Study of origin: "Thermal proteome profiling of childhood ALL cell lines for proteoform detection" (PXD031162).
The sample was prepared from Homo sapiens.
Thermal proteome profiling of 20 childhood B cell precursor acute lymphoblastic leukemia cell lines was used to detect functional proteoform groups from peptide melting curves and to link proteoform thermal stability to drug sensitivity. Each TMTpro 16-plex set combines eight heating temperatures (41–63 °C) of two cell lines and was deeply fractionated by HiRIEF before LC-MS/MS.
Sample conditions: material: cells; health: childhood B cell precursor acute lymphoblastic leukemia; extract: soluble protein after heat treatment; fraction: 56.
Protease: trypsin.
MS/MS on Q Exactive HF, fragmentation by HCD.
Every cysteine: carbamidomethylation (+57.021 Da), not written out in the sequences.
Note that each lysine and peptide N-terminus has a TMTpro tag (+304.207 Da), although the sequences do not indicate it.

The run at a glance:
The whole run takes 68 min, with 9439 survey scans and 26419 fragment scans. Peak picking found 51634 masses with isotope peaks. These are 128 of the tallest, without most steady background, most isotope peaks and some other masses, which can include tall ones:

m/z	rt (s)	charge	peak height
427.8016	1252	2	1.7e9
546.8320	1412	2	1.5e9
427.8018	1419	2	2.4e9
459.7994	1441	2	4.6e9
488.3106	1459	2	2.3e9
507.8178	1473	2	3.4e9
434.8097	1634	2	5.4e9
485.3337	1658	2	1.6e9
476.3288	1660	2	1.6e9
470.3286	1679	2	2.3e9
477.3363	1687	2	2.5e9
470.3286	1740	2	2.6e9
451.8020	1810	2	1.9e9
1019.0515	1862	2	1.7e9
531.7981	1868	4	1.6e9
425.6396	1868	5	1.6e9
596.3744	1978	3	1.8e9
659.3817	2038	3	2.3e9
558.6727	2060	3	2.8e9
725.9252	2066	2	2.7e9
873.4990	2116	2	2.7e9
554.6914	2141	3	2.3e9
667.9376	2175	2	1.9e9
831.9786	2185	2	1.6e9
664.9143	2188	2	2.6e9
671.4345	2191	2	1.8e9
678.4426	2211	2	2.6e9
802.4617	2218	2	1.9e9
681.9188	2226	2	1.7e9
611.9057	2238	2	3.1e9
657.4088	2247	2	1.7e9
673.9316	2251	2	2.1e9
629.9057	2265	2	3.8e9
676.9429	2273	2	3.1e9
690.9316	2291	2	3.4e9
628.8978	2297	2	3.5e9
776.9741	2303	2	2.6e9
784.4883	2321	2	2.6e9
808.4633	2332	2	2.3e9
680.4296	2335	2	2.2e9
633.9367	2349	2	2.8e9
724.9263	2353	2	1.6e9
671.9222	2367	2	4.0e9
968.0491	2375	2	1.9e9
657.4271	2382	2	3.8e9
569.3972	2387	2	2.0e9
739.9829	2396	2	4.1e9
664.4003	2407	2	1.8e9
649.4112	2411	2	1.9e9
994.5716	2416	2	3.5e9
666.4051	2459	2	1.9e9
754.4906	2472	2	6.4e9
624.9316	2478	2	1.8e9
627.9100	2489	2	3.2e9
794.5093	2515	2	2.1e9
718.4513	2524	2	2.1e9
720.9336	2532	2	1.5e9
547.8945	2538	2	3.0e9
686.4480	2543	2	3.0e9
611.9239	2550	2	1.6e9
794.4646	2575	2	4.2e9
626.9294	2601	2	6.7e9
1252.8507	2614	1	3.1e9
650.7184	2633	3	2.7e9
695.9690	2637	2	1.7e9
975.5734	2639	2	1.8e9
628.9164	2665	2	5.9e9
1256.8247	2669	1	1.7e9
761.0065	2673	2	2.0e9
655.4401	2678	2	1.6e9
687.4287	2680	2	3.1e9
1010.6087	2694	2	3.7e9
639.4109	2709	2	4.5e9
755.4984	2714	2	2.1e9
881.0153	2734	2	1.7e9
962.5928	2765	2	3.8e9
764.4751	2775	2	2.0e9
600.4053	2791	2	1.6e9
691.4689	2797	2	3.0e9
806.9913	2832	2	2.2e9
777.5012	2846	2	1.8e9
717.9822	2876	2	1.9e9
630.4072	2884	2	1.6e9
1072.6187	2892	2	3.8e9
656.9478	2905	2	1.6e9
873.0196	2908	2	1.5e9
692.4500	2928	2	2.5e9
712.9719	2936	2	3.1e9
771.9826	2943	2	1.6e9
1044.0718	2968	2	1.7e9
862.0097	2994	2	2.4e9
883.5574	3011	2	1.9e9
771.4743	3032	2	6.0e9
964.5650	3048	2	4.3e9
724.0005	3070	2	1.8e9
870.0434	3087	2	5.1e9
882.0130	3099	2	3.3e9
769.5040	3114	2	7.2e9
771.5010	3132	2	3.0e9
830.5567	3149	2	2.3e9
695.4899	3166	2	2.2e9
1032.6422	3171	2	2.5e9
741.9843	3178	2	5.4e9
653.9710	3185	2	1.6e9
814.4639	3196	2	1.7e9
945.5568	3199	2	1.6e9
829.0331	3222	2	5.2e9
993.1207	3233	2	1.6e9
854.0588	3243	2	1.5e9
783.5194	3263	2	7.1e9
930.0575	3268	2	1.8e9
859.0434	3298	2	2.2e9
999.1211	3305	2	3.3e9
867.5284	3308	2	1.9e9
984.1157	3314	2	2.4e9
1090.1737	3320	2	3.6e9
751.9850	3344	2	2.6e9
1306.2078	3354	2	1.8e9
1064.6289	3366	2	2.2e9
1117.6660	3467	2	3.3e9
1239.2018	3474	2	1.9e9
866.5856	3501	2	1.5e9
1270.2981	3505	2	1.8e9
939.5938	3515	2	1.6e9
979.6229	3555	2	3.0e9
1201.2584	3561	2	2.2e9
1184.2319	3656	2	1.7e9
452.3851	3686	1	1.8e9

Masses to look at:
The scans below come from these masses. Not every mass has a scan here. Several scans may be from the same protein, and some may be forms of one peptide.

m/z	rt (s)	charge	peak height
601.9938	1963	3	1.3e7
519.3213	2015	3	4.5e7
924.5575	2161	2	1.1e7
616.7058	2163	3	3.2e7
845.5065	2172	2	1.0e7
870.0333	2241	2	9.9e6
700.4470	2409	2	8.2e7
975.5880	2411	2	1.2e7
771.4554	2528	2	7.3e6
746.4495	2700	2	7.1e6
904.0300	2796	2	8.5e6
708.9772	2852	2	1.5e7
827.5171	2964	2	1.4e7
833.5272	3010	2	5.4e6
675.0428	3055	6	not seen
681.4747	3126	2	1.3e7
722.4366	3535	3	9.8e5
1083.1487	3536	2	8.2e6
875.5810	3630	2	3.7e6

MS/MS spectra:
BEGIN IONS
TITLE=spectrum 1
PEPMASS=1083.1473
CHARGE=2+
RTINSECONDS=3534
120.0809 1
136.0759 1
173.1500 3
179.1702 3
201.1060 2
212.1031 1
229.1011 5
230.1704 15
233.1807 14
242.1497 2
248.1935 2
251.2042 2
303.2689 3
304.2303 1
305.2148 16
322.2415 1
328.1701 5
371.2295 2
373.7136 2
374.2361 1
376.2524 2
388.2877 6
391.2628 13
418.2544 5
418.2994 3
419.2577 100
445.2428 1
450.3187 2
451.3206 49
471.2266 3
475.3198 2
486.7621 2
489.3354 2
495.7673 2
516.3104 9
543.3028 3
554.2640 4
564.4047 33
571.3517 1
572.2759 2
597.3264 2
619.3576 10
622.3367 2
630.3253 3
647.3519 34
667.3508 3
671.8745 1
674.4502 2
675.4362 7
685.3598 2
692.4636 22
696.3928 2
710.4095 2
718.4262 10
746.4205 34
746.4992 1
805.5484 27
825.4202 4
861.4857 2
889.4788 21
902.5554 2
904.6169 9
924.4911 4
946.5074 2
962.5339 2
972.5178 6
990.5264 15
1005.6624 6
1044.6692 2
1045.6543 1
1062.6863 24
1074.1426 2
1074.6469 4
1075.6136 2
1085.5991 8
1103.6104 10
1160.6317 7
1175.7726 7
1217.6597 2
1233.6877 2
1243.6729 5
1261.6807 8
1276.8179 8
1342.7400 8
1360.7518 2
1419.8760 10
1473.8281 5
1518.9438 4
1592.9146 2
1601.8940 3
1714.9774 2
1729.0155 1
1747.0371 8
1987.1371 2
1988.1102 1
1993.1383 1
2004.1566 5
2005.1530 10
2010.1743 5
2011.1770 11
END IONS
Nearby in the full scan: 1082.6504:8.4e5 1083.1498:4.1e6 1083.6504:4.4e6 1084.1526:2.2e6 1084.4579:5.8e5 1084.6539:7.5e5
Annotated peaks:
mz,ion
451.3206,y1
564.4047,y2
692.4636,y3
805.5484,y4
904.6169,y5
1005.6624,y6
1062.6863,y7
1175.7726,y8
1276.8179,y9
1419.8760,y10
1518.9438,y11
1747.0371,y13
419.2577,b1
516.3104,b2
647.3519,b3
746.4205,b4
889.4788,b5
990.5264,b6
1103.6104,b7
1160.6317,b8
1261.6807,b9
1360.7518,b10
1473.8281,b11
1601.8940,b12
1714.9774,b13
674.4502,y3-H2O
675.4362,y3-NH3
1044.6692,y7-H2O
1045.6543,y7-NH3
1729.0155,y13-H2O
630.3253,b3-NH3
972.5178,b6-H2O
1085.5991,b7-H2O
1243.6729,b9-H2O
1342.7400,b10-H2O
391.2628,a1
619.3576,a3
718.4262,a4
861.4857,a5
962.5339,a6
1075.6136,a7
1233.6877,a9
1074.1426,precursor-H2O++
201.1060,internal PM-CO
229.1011,internal PM
242.1497,internal LQ
328.1701,internal PMV
371.2295,internal LGTV
471.2266,internal PMVE[Methyl]
572.2759,internal PMVE[Methyl]T
685.3598,internal PMVE[Methyl]TL
305.2148,whole tag
1074.6469,precursor-H2O++ isotope
Matches:
  NPMVE[Methyl]TLGTVLQLK [high, 90%]
Source protein: Tyrosine-protein phosphatase non-receptor type 11 (PTPN11, Q06124)

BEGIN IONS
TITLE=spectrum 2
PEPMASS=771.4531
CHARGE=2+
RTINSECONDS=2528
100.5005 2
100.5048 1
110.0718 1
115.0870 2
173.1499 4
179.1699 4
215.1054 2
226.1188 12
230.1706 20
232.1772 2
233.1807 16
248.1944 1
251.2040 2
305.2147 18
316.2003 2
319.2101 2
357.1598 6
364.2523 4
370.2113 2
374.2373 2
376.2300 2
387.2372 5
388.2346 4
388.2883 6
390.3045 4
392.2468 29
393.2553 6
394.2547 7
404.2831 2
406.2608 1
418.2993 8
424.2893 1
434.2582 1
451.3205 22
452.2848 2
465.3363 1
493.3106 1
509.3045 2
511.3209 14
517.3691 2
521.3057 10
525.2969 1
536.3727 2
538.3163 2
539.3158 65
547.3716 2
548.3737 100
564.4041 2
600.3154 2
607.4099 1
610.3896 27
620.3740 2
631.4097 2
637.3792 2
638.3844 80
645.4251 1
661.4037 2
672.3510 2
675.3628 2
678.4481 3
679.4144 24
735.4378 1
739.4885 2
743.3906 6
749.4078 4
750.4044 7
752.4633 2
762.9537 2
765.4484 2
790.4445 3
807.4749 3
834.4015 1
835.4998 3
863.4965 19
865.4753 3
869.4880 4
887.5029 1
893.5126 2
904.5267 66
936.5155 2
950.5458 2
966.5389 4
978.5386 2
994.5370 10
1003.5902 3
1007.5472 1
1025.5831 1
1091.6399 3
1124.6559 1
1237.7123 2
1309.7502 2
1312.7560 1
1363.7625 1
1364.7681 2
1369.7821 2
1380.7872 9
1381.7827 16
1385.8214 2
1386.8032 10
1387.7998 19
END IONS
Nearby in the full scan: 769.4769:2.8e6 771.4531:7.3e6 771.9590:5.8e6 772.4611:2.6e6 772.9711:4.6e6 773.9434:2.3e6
Annotated peaks:
mz,ion
451.3205,y1
548.3737,y2
679.4144,y3
807.4749,y4
904.5267,y5
1003.5902,y6
392.2468,b1
539.3158,b2
638.3844,b3
735.4378,b4
863.4965,b5
994.5370,b6
661.4037,y3-H2O
790.4445,y4-NH3
887.5029,y5-NH3
521.3057,b2-H2O
620.3740,b3-H2O
364.2523,a1
511.3209,a2
610.3896,a3
835.4998,a5
966.5389,a6
226.1188,internal PQ
357.1598,internal PQM
305.2147,whole tag
Matches:
  SFVPQMPK [very high, 99%]
Source protein: Kinesin-like protein KIF13B (KIF13B, Q9NQT8)

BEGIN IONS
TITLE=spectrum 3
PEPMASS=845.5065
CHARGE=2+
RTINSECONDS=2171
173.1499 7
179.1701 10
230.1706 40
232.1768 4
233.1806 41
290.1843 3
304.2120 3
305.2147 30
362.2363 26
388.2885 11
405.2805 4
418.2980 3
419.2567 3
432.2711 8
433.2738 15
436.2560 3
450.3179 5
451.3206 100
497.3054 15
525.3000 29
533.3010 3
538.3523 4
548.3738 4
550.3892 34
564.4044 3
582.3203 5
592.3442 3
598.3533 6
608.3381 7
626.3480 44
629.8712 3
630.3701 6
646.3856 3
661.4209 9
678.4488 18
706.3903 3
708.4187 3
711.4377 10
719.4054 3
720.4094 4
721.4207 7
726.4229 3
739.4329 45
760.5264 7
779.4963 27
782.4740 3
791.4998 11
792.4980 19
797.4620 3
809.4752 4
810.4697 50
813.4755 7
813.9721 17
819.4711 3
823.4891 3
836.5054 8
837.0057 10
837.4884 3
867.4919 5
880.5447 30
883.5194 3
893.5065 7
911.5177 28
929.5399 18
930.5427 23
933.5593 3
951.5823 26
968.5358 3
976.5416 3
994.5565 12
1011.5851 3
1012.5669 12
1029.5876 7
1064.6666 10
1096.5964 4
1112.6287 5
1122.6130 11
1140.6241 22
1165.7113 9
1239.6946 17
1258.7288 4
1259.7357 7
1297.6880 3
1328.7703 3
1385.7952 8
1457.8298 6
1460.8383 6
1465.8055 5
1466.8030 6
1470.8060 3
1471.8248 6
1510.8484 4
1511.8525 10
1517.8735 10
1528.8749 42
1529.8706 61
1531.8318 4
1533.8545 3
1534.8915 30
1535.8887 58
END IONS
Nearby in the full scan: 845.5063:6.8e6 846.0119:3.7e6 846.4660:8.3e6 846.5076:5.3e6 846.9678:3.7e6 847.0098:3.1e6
Annotated peaks:
mz,ion
451.3206,y1
550.3892,y2
678.4488,y3
779.4963,y4
880.5447,y5
951.5823,y6
1064.6666,y7
1165.7113,y8
1328.7703,y9
362.2363,b1
525.3000,b2
626.3480,b3
739.4329,b4
810.4697,b5
911.5177,b6
1012.5669,b7
1140.6241,b8
1239.6946,b9
661.4209,y3-NH3
608.3381,b3-H2O
721.4207,b4-H2O
893.5065,b6-H2O
994.5565,b7-H2O
1122.6130,b8-H2O
497.3054,a2
598.3533,a3
711.4377,a4
782.4740,a5
883.5194,a6
1112.6287,a8
836.5054,precursor-H2O++
305.2147,whole tag
837.0057,precursor-H2O++ isotope
Matches:
  GYTLATTQVK [very high, 99%]
Source protein: Helicase SRCAP (SRCAP, Q6ZRS2)

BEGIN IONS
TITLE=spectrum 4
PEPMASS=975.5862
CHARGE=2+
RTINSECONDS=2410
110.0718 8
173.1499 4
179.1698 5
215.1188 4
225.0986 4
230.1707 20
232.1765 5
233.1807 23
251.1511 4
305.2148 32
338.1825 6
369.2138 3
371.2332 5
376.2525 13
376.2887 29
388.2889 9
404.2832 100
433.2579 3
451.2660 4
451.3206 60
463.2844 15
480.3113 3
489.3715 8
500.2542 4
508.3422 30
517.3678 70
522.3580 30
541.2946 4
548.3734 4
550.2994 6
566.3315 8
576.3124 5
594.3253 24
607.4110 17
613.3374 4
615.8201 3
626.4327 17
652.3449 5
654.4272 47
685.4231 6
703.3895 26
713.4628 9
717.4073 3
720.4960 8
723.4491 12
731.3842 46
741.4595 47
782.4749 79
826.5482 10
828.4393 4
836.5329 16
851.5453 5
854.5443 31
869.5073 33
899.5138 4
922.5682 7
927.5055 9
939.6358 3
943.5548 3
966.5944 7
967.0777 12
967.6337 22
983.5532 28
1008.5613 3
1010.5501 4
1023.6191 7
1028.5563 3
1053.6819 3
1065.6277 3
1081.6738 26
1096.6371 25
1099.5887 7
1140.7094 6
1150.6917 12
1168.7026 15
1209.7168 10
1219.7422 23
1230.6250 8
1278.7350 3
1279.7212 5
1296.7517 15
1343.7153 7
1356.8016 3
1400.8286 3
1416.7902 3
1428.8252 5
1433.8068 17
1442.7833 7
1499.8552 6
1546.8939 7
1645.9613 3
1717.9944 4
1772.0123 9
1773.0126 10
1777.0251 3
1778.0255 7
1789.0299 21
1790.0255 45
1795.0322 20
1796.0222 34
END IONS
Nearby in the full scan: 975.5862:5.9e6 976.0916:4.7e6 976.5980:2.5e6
Annotated peaks:
mz,ion
451.3206,y1
522.3580,y2
685.4231,y3
782.4749,y4
869.5073,y5
983.5532,y6
1096.6371,y7
1209.7168,y8
1296.7517,y9
1433.8068,y10
717.4073,y10++
1546.8939,y11
404.2832,b1
517.3678,b2
654.4272,b3
741.4595,b4
854.5443,b5
967.6337,b6
1081.6738,b7
1168.7026,b8
1428.8252,b10
1499.8552,b11
1278.7350,y9-H2O
1279.7212,y9-NH3
1416.7902,y10-NH3
723.4491,b4-H2O
836.5329,b5-H2O
1150.6917,b8-H2O
376.2887,a1
489.3715,a2
626.4327,a3
713.4628,a4
826.5482,a5
939.6358,a6
1053.6819,a7
1140.7094,a8
1400.8286,a10
967.0777,precursor-NH3++
225.0986,internal HS
251.1511,internal IH
338.1825,internal IHS
451.2660,internal IHSI
110.0718,H immonium
305.2148,whole tag
Matches:
  VIHSILNSPYAK [very high, 99%]
Source protein: Tubulin gamma-2 chain (TUBG2, Q9NRH3) (or a close relative)
Apparently also in the isolation window: ASMHPVTAMLVGK [z=2] - b2 463.2844, y2 508.3422, b3 594.3253, y3 607.4110, y4 720.4960, b4 731.3842, b5 828.4393, y6 922.5682, b6 927.5055, y7 1023.6191, b7 1028.5563, b8 1099.5887, y9 1219.7422, b9 1230.6250, b10 1343.7153, y10 1356.8016, b11 1442.7833

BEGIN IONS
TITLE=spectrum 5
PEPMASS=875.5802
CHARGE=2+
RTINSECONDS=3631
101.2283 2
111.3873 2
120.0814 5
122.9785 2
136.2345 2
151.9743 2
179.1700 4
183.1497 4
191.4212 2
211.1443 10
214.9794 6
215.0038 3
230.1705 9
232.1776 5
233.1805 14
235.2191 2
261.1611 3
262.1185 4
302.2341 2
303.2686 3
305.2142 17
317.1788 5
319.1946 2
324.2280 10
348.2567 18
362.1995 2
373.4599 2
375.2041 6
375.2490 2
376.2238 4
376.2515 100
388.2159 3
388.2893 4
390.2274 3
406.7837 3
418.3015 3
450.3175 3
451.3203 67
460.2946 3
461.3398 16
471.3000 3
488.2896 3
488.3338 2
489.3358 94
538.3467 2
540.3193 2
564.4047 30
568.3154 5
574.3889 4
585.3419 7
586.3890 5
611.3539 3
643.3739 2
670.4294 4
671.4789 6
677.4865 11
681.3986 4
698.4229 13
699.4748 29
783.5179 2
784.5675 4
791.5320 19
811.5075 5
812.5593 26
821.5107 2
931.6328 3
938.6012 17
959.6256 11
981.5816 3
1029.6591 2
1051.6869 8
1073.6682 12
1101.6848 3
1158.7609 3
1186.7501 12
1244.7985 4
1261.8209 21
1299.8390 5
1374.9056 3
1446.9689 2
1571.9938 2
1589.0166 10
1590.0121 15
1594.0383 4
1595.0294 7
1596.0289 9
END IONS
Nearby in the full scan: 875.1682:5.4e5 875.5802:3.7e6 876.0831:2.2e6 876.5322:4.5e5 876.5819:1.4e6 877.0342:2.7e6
Annotated peaks:
mz,ion
451.3203,y1
564.4047,y2
677.4865,y3
791.5320,y4
938.6012,y5
1051.6869,y6
1261.8209,y8
1374.9056,y9
376.2515,b1
489.3358,b2
586.3890,b3
699.4748,b4
812.5593,b5
959.6256,b6
1073.6682,b7
1186.7501,b8
1299.8390,b9
1244.7985,y8-NH3
348.2567,a1
461.3398,a2
671.4789,a4
784.5675,a5
931.6328,a6
1158.7609,a8
183.1497,internal LP-CO
211.1443,internal LP
261.1611,internal LF
262.1185,internal FN
324.2280,internal LPL
375.2041,internal LFN
471.3000,internal PLLF
488.2896,internal LLFN
585.3419,internal PLLFN
698.4229,internal PLLFNL
120.0814,F immonium
305.2142,whole tag
Matches:
  ALPLLFNLIK [very high, 99%]
Source protein: NLR family member X1 (NLRX1, Q86UT6)

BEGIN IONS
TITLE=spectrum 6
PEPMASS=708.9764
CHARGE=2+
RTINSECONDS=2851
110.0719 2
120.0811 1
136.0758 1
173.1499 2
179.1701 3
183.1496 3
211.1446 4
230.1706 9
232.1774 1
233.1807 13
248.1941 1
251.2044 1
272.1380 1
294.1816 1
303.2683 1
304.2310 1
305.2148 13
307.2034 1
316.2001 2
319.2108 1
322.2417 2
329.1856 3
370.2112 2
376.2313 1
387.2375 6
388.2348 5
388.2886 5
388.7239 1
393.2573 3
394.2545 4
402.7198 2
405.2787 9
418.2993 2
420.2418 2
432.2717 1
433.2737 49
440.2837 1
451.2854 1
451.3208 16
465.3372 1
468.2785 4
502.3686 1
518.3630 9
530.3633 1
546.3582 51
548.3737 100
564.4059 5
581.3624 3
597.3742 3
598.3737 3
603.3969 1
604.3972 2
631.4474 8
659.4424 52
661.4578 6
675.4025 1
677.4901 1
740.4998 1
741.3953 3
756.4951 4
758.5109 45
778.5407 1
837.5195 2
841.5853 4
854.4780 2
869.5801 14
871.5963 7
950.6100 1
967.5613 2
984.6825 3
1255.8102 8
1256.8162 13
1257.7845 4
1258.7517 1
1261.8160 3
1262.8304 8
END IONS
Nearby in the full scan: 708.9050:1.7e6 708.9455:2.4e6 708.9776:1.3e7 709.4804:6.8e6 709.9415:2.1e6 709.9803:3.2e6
Annotated peaks:
mz,ion
451.3208,y1
548.3737,y2
661.4578,y3
758.5109,y4
871.5963,y5
984.6825,y6
433.2737,b1
546.3582,b2
659.4424,b3
756.4951,b4
869.5801,b5
530.3633,y2-H2O
740.4998,y4-H2O
405.2787,a1
518.3630,a2
631.4474,a3
841.5853,a5
183.1496,internal LP-CO
211.1446,internal LP
305.2148,whole tag
Matches:
  QLLPLPK [moderate, 70%]
  QLLPIPK [very low, 30%]
Source protein: Mediator of RNA polymerase II transcription subunit 12 (MED12, Q93074) (or a close relative)

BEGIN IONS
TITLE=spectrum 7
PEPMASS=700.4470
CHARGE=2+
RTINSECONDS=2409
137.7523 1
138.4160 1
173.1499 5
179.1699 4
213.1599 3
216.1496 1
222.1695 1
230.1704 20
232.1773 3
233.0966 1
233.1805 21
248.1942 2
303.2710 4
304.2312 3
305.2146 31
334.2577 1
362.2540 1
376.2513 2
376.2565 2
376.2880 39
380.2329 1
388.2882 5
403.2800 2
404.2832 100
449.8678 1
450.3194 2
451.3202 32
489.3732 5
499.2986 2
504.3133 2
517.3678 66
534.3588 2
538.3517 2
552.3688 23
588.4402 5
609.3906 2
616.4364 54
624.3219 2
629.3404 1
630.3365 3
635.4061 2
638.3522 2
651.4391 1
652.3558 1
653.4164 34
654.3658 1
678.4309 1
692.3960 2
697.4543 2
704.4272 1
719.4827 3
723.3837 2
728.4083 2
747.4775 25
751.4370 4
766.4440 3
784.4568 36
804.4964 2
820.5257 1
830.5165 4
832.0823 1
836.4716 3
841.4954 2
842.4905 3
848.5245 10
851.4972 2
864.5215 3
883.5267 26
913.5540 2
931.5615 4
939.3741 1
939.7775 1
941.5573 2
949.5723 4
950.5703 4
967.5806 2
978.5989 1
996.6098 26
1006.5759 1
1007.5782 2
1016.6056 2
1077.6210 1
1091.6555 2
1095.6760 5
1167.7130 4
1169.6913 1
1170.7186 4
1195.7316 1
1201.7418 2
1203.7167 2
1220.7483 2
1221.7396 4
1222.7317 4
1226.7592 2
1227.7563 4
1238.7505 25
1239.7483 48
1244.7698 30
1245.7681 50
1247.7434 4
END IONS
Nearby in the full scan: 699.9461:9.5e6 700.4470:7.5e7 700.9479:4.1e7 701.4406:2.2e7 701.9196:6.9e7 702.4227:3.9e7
Annotated peaks:
mz,ion
451.3202,y1
552.3688,y2
653.4164,y3
784.4568,y4
883.5267,y5
996.6098,y6
404.2832,b1
517.3678,b2
616.4364,b3
747.4775,b4
848.5245,b5
949.5723,b6
534.3588,y2-H2O
635.4061,y3-H2O
766.4440,y4-H2O
978.5989,y6-H2O
830.5165,b5-H2O
931.5615,b6-H2O
376.2880,a1
489.3732,a2
588.4402,a3
719.4827,a4
820.5257,a5
213.1599,internal IV
233.0966,internal MT
305.2146,whole tag
950.5703,b6 isotope
Matches:
  VIVMTTK [very high, 99%]
Source protein: Tyrosine-protein phosphatase non-receptor type 11 (PTPN11, Q06124)

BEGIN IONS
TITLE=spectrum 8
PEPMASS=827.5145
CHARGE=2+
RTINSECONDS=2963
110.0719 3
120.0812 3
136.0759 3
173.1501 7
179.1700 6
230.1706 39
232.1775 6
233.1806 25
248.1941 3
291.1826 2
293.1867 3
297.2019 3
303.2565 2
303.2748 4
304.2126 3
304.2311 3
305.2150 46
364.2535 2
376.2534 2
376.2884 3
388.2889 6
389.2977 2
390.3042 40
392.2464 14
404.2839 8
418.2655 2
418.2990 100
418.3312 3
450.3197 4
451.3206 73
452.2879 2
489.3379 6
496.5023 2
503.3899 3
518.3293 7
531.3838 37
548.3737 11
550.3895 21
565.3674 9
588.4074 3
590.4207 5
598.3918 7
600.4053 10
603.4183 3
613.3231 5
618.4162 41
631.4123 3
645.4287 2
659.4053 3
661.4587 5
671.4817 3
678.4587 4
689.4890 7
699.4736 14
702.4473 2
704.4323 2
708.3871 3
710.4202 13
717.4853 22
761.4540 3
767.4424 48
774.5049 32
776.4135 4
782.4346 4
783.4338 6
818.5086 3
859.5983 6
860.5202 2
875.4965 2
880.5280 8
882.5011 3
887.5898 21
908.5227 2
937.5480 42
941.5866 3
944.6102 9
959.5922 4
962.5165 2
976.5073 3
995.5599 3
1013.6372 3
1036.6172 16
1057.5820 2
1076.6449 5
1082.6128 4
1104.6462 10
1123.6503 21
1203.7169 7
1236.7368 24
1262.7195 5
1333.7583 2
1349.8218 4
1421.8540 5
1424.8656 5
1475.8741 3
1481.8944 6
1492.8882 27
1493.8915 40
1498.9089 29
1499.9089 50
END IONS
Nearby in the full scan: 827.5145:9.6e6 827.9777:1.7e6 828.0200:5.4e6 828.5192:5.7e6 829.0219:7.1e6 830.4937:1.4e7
Annotated peaks:
mz,ion
451.3206,y1
550.3895,y2
710.4202,y3
767.4424,y4
880.5280,y5
937.5480,y6
1036.6172,y7
1123.6503,y8
1236.7368,y9
418.2990,b1
531.3838,b2
618.4162,b3
717.4853,b4
774.5049,b5
887.5898,b6
944.6102,b7
1104.6462,b8
1203.7169,b9
600.4053,b3-H2O
699.4736,b4-H2O
390.3042,a1
503.3899,a2
590.4207,a3
689.4890,a4
859.5983,a6
1076.6449,a8
818.5086,precursor-H2O++
305.2150,whole tag
Matches:
  ILSVGIGCVK [very high, 99%]
Source protein: Kinesin-like protein KIF13B (KIF13B, Q9NQT8)

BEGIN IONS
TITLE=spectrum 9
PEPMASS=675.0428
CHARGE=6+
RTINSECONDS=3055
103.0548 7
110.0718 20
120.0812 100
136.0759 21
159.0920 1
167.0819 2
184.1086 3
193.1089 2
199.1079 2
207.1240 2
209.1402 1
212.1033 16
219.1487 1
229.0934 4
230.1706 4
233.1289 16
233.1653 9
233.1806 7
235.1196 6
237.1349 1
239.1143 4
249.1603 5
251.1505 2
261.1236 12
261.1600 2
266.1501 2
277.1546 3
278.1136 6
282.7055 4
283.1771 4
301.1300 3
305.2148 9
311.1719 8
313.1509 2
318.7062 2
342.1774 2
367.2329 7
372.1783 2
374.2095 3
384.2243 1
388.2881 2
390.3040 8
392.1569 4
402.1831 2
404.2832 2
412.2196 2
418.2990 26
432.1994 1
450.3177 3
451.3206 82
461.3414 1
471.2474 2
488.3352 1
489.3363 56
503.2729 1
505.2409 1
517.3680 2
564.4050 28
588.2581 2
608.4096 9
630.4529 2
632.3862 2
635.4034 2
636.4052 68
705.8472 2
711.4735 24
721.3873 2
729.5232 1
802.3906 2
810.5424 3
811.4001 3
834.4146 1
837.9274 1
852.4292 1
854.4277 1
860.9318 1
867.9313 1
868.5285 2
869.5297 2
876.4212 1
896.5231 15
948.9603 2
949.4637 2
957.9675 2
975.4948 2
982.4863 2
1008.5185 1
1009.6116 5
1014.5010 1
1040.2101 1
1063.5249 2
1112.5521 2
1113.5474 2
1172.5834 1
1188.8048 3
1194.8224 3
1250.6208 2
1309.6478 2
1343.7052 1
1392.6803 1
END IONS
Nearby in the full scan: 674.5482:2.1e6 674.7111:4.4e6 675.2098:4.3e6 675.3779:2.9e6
Annotated peaks:
mz,ion
451.3206,y1
564.4050,y2
282.7055,y2++
711.4735,y3
810.5424,y4
418.2990,b1
489.3363,b2
636.4052,b3
896.5231,b5
1009.6116,b6
390.3040,a1
461.3414,a2
608.4096,a3
868.5285,a5
184.1086,internal PN-CO
199.1079,internal TP
207.1240,internal PH-CO
209.1402,internal HV-CO
212.1033,internal PN
233.1289,internal PY-CO
233.1653,internal FI-CO
235.1196,internal PH
237.1349,internal HV
239.1143,internal HT
249.1603,internal YL-CO
251.1505,internal HL
261.1236,internal PY
261.1600,internal FI
277.1546,internal YL
301.1300,internal YH
311.1719,internal PNV
313.1509,internal TPN
372.1783,internal PHH
374.2095,internal PYL
412.2196,internal TPNV
471.2474,internal PHHV
588.2581,internal TWYH
721.3873,internal PHHVHL
110.0718,H immonium
120.0812,F immonium
136.0759,Y immonium
159.0920,W immonium
305.2148,whole tag
869.5297,a5 isotope
Matches:
  IAFPYLYN[Deamidated]NLPHHVHLTWYHTPNVVFIK at M+2 [very low, 30%]
  IAFPYLYNNLPHHVHLTWYHTPNVVFIK at M+3 [very low, 25%]
  IAFPYLYNN[Deamidated]LPHHVHLTWYHTPNVVFIK at M+2 [very low, 25%]
  IAFPYLYNNLPHHVHLTWYHTPN[Deamidated]VVFIK at M+2 [very low, 10%]
Source protein: Pre-mRNA-processing-splicing factor 8 (PRPF8, Q6P2Q9)

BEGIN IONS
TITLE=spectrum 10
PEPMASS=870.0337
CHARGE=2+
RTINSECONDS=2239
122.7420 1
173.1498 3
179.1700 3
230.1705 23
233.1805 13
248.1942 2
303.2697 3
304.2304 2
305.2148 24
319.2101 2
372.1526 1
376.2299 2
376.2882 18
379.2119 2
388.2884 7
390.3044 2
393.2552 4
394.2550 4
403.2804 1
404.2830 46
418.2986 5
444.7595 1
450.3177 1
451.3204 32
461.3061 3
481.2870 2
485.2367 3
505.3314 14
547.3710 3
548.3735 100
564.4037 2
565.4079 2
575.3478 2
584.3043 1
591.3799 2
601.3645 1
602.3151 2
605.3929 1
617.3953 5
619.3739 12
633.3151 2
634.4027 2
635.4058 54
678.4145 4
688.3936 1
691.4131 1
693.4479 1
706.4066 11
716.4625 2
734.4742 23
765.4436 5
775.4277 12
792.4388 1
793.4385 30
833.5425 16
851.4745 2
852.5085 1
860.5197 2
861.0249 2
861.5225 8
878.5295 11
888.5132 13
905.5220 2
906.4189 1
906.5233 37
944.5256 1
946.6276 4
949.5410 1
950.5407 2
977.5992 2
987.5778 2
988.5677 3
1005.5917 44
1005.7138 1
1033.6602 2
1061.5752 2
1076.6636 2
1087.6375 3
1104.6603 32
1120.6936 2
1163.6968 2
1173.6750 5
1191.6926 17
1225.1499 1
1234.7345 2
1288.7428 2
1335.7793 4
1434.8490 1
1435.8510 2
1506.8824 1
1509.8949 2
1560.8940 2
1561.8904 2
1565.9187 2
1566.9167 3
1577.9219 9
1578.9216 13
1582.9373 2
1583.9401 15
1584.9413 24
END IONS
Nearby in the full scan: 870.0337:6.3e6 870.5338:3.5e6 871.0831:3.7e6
Annotated peaks:
mz,ion
451.3204,y1
548.3735,y2
635.4058,y3
734.4742,y4
833.5425,y5
946.6276,y6
1033.6602,y7
1120.6936,y8
1234.7345,y9
1335.7793,y10
404.2830,b1
505.3314,b2
619.3739,b3
706.4066,b4
793.4385,b5
906.5233,b6
1005.5917,b7
1104.6603,b8
1191.6926,b9
1288.7428,b10
617.3953,y3-H2O
716.4625,y4-H2O
601.3645,b3-H2O
688.3936,b4-H2O
775.4277,b5-H2O
888.5132,b6-H2O
987.5778,b7-H2O
988.5677,b7-NH3
1087.6375,b8-NH3
1173.6750,b9-H2O
376.2882,a1
591.3799,a3
678.4145,a4
765.4436,a5
878.5295,a6
977.5992,a7
1076.6636,a8
1163.6968,a9
861.0249,precursor-H2O++
861.5225,precursor-NH3++
305.2148,whole tag
Matches:
  VTNSSIVVSPK [very high, 99%]
Source protein: F-box only protein 6 (FBXO6, Q9NRD1)

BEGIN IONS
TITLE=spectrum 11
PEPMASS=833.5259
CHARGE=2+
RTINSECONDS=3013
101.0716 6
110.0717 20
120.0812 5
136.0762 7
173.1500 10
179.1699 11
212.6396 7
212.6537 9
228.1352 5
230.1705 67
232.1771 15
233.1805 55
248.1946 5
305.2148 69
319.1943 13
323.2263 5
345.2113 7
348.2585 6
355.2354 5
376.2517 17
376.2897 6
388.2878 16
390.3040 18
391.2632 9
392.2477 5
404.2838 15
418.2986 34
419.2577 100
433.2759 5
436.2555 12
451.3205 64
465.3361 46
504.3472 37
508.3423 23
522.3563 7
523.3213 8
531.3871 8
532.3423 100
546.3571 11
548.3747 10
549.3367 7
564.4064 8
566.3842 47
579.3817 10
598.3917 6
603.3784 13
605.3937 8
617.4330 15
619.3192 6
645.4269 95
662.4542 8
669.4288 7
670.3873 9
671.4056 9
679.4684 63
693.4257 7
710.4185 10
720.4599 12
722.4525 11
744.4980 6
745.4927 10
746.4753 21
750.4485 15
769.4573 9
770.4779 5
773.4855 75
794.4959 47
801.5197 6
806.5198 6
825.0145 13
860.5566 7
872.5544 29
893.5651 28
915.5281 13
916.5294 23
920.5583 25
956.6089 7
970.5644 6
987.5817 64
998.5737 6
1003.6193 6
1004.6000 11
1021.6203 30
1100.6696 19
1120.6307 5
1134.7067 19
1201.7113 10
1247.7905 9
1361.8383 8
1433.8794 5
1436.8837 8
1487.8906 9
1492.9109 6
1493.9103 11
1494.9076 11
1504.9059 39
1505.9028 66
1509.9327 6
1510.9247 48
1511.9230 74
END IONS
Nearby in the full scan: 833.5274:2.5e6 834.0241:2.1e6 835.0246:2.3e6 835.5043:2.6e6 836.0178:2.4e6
Annotated peaks: no ion series assigned
Matches: none found

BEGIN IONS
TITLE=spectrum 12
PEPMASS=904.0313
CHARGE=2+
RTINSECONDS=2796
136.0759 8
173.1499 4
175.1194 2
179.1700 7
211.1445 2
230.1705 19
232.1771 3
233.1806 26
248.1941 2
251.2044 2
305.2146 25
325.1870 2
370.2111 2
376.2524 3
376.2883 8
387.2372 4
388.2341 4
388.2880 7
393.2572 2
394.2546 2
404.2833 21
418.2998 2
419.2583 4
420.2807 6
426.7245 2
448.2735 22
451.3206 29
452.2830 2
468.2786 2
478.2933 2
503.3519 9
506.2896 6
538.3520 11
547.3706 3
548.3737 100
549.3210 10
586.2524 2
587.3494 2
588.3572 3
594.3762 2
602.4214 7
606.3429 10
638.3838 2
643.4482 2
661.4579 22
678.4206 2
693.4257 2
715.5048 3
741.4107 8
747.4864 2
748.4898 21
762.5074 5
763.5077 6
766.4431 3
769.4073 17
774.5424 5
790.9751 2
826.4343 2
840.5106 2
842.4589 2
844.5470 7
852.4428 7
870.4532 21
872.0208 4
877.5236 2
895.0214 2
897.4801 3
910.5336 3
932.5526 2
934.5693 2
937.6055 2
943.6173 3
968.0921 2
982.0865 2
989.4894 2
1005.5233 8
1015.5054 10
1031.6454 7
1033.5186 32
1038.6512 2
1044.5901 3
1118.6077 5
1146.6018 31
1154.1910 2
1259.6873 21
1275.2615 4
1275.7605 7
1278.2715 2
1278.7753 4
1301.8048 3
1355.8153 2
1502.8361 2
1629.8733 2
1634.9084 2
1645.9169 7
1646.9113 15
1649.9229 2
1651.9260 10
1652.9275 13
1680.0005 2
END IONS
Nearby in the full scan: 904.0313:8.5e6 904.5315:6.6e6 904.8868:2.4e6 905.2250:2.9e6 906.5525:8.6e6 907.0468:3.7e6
Annotated peaks:
mz,ion
451.3206,y1
548.3737,y2
661.4579,y3
774.5424,y4
937.6055,y5
1038.6512,y6
448.2735,b1
549.3210,b2
606.3429,b3
769.4073,b4
870.4532,b5
1033.5186,b6
1146.6018,b7
1259.6873,b8
643.4482,y3-H2O
852.4428,b5-H2O
1015.5054,b6-H2O
420.2807,a1
741.4107,a4
842.4589,a5
1005.5233,a6
1118.6077,a7
895.0214,precursor-H2O++
211.1445,internal LP
136.0759,Y immonium
305.2146,whole tag
Matches:
  E[Methyl]TGYTYILPK [high, 90%]
Source protein: Pre-mRNA-processing-splicing factor 8 (PRPF8, Q6P2Q9)

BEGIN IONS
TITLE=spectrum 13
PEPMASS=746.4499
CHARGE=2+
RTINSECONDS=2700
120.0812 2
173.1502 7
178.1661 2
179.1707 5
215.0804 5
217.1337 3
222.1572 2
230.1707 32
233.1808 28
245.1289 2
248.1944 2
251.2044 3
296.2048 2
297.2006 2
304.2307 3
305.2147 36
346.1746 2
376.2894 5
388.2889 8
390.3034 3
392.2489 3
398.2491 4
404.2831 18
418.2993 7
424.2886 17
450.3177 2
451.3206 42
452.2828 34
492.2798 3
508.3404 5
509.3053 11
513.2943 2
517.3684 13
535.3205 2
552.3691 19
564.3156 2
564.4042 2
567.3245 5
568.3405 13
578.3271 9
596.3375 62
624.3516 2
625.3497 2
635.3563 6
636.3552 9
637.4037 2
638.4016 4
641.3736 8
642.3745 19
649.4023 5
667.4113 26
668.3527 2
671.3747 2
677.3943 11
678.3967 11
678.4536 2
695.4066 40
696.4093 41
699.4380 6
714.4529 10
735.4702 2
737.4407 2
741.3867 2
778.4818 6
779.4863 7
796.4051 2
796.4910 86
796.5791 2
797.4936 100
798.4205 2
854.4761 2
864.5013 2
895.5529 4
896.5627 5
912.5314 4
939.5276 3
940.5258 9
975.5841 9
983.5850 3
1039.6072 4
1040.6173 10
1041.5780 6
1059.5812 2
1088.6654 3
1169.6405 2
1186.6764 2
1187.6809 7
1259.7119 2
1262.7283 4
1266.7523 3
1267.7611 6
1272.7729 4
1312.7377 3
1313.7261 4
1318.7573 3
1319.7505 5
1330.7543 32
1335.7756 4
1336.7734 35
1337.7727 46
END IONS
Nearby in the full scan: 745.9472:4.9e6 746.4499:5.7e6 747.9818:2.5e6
Annotated peaks:
mz,ion
451.3206,y1
552.3691,y2
699.4380,y3
796.4910,y4
895.5529,y5
1039.6072,y7
452.2828,b1
509.3053,b2
596.3375,b3
695.4066,b4
939.5276,b6
778.4818,y4-H2O
578.3271,b3-H2O
677.3943,b4-H2O
424.2886,a1
568.3405,a3
667.4113,a4
737.4407,precursor-NH3++
346.1746,internal PFT
120.0812,F immonium
305.2147,whole tag
678.3967,b4-H2O isotope
696.4093,b4 isotope
779.4863,y4-H2O isotope
797.4936,y4 isotope
896.5627,y5 isotope
940.5258,b6 isotope
1040.6173,y7 isotope
Matches:
  FGSVPFTK at M+1 [very high, 99%]
Source protein: Exocyst complex component 7 (EXOC7, Q9UPT5)

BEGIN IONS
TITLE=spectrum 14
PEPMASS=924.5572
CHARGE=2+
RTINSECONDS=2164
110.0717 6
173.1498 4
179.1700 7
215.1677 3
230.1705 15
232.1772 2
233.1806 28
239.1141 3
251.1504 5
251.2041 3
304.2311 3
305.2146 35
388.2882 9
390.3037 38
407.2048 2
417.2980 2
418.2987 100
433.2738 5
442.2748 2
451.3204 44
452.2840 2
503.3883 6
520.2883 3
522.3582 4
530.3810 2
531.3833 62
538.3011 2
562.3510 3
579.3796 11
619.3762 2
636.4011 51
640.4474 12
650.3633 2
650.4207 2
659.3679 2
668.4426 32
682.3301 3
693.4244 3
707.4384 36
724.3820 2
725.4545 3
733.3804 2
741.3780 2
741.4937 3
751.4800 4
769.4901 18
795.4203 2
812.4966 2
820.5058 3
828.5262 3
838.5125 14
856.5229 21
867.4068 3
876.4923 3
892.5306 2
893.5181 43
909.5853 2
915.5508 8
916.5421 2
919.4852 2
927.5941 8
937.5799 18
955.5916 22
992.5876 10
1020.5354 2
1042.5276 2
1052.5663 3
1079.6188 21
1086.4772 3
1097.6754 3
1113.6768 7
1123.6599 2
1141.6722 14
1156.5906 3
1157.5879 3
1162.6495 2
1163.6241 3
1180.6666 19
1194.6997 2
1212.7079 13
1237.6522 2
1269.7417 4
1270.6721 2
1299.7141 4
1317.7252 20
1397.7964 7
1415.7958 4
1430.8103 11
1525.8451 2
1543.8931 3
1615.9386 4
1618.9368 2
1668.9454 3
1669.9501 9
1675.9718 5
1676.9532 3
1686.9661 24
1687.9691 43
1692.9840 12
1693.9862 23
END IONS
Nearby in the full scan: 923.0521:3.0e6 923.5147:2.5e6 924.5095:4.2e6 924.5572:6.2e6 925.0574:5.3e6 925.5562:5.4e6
Annotated peaks:
mz,ion
451.3204,y1
579.3796,y2
636.4011,y3
707.4384,y4
893.5181,y5
992.5876,y6
1079.6188,y7
1180.6666,y8
1317.7252,y9
659.3679,y9++
1430.8103,y10
418.2987,b1
531.3833,b2
668.4426,b3
769.4901,b4
856.5229,b5
955.5916,b6
1141.6722,b7
1212.7079,b8
1397.7964,b10
562.3510,y2-NH3
619.3762,y3-NH3
876.4923,y5-NH3
1162.6495,y8-H2O
1299.7141,y9-H2O
650.3633,y9-H2O++
751.4800,b4-H2O
838.5125,b5-H2O
937.5799,b6-H2O
1123.6599,b7-H2O
1194.6997,b8-H2O
390.3037,a1
503.3883,a2
640.4474,a3
741.4937,a4
828.5262,a5
927.5941,a6
1113.6768,a7
915.5508,precursor-H2O++
239.1141,internal HT
251.1504,internal IH
110.0717,H immonium
305.2146,whole tag
Matches:
  IIHTSVWAGQK [very high, 99%]
Source protein: Pre-mRNA-processing-splicing factor 8 (PRPF8, Q6P2Q9)

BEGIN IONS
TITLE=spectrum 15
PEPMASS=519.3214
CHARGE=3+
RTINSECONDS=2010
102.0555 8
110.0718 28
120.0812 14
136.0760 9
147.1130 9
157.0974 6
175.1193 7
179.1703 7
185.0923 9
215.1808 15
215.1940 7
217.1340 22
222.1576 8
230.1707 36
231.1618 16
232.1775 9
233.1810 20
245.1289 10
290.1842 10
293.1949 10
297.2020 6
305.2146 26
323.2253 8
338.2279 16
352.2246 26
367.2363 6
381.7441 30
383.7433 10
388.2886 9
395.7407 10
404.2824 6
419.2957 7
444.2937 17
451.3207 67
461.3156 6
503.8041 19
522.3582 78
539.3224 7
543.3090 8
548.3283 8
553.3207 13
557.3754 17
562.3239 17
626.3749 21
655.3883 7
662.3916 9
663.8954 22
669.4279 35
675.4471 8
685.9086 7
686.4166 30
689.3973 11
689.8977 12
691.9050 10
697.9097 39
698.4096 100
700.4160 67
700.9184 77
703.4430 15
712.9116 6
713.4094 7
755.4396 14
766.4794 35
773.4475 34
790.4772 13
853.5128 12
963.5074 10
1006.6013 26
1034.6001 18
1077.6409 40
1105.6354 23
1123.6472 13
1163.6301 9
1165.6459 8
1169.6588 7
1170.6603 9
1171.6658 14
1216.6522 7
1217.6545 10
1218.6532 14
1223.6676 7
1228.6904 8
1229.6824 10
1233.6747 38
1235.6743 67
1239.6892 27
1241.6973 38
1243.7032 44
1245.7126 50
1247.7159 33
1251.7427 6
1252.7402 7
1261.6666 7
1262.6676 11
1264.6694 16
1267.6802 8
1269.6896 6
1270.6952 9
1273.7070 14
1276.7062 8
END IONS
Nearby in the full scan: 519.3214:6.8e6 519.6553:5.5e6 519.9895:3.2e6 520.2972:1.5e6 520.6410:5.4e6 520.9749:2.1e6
Annotated peaks:
mz,ion
451.3207,y1
522.3582,y2
669.4279,y3
766.4794,y4
383.7433,y4++
853.5128,y5
548.3283,y7++
461.3156,b1
231.1618,b1++
703.4430,b3
352.2246,b3++
790.4772,b4
395.7407,b4++
1034.6001,b6
1105.6354,b7
553.3207,b7++
539.3224,y7-H2O++
557.3754,b2-NH3
686.4166,b3-NH3
773.4475,b4-NH3
675.4471,a3
1006.6013,a6
1077.6409,a7
102.0555,E immonium
120.0812,F immonium
305.2146,whole tag
Matches:
  RIESPFAK [very high, 99%]
Source protein: Zinc finger protein 830 (ZNF830, Q96NB3)

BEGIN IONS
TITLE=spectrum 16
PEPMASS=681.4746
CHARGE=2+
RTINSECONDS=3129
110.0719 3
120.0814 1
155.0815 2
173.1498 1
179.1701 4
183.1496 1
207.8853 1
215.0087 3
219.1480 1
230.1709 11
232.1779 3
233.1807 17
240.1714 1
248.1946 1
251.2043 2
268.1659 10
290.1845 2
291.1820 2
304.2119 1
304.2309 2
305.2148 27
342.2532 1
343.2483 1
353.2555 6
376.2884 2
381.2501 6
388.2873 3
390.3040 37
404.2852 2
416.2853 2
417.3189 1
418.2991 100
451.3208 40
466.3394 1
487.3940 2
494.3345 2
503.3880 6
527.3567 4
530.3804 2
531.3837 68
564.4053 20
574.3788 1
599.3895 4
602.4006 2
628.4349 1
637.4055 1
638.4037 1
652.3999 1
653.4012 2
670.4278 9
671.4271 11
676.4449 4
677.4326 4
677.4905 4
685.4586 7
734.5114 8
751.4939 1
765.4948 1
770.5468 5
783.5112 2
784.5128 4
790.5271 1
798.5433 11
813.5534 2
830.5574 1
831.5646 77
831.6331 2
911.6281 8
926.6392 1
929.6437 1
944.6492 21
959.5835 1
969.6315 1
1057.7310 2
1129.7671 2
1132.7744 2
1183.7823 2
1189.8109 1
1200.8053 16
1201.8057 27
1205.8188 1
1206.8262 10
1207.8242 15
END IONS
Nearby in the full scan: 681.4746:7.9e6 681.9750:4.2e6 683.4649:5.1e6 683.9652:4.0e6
Annotated peaks:
mz,ion
451.3208,y1
564.4053,y2
677.4905,y3
734.5114,y4
831.5646,y5
416.2853,y5++
944.6492,y6
418.2991,b1
531.3837,b2
628.4349,b3
685.4586,b4
798.5433,b5
911.6281,b6
390.3040,a1
503.3880,a2
770.5468,a5
155.0815,internal PG
268.1659,internal LPG
381.2501,internal LPGL
305.2148,whole tag
Matches:
  LLPGLLK [low, 50%]
  LLPGILK [very low, 25%]
Source protein: Phenylalanine--tRNA ligase beta subunit (FARSB, Q9NSD9) (or a close relative), if the peptide is right

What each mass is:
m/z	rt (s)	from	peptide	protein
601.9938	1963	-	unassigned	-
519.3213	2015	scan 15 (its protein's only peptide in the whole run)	RIESPFAK	ZNF830 (rests on one peptide)
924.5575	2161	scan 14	IIHTSVWAGQK	PRPF8
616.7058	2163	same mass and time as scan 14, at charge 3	IIHTSVWAGQK	PRPF8
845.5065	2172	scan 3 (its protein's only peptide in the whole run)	GYTLATTQVK	SRCAP (rests on one peptide)
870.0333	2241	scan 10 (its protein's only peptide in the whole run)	VTNSSIVVSPK	FBXO6 (rests on one peptide)
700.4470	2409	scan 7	VIVMTTK	PTPN11
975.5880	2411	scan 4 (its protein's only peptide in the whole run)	VIHSILNSPYAK	TUBG2 (or a close relative) (rests on one peptide)
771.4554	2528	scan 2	SFVPQMPK	KIF13B
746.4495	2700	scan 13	FGSVPFTK at M+1	EXOC7
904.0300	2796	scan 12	E[Methyl]TGYTYILPK	PRPF8
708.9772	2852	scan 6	QLLPLPK (I or L uncertain)	MED12 (or a close relative)
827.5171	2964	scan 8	ILSVGIGCVK	KIF13B
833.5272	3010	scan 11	unassigned	-
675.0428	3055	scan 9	IAFPYLYN[Deamidated]NLPHHVHLTWYHTPNVVFIK at M+2 (uncertain)	PRPF8
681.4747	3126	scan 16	LLPGLLK (uncertain)	FARSB (or a close relative), if the peptide is right
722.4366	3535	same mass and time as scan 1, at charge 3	NPMVE[Methyl]TLGTVLQLK	PTPN11
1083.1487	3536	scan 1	NPMVE[Methyl]TLGTVLQLK	PTPN11
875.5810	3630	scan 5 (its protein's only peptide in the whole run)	ALPLLFNLIK	NLRX1 (rests on one peptide)

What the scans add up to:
- Scans 1 and 7: 2 peptides of Tyrosine-protein phosphatase non-receptor type 11 (PTPN11, Q06124). These scans cover residues 200-213 and 352-358 of its 593 residues.
- Scans 2 and 8: 2 peptides of Kinesin-like protein KIF13B (KIF13B, Q9NQT8). These scans cover residues 1051-1060 and 1456-1463 of its 1826 residues.
- Scans 9, 12 and 14: 3 peptides of Pre-mRNA-processing-splicing factor 8 (PRPF8, Q6P2Q9). These scans cover residues 314-341, 1821-1831 and 2099-2108 of its 2335 residues.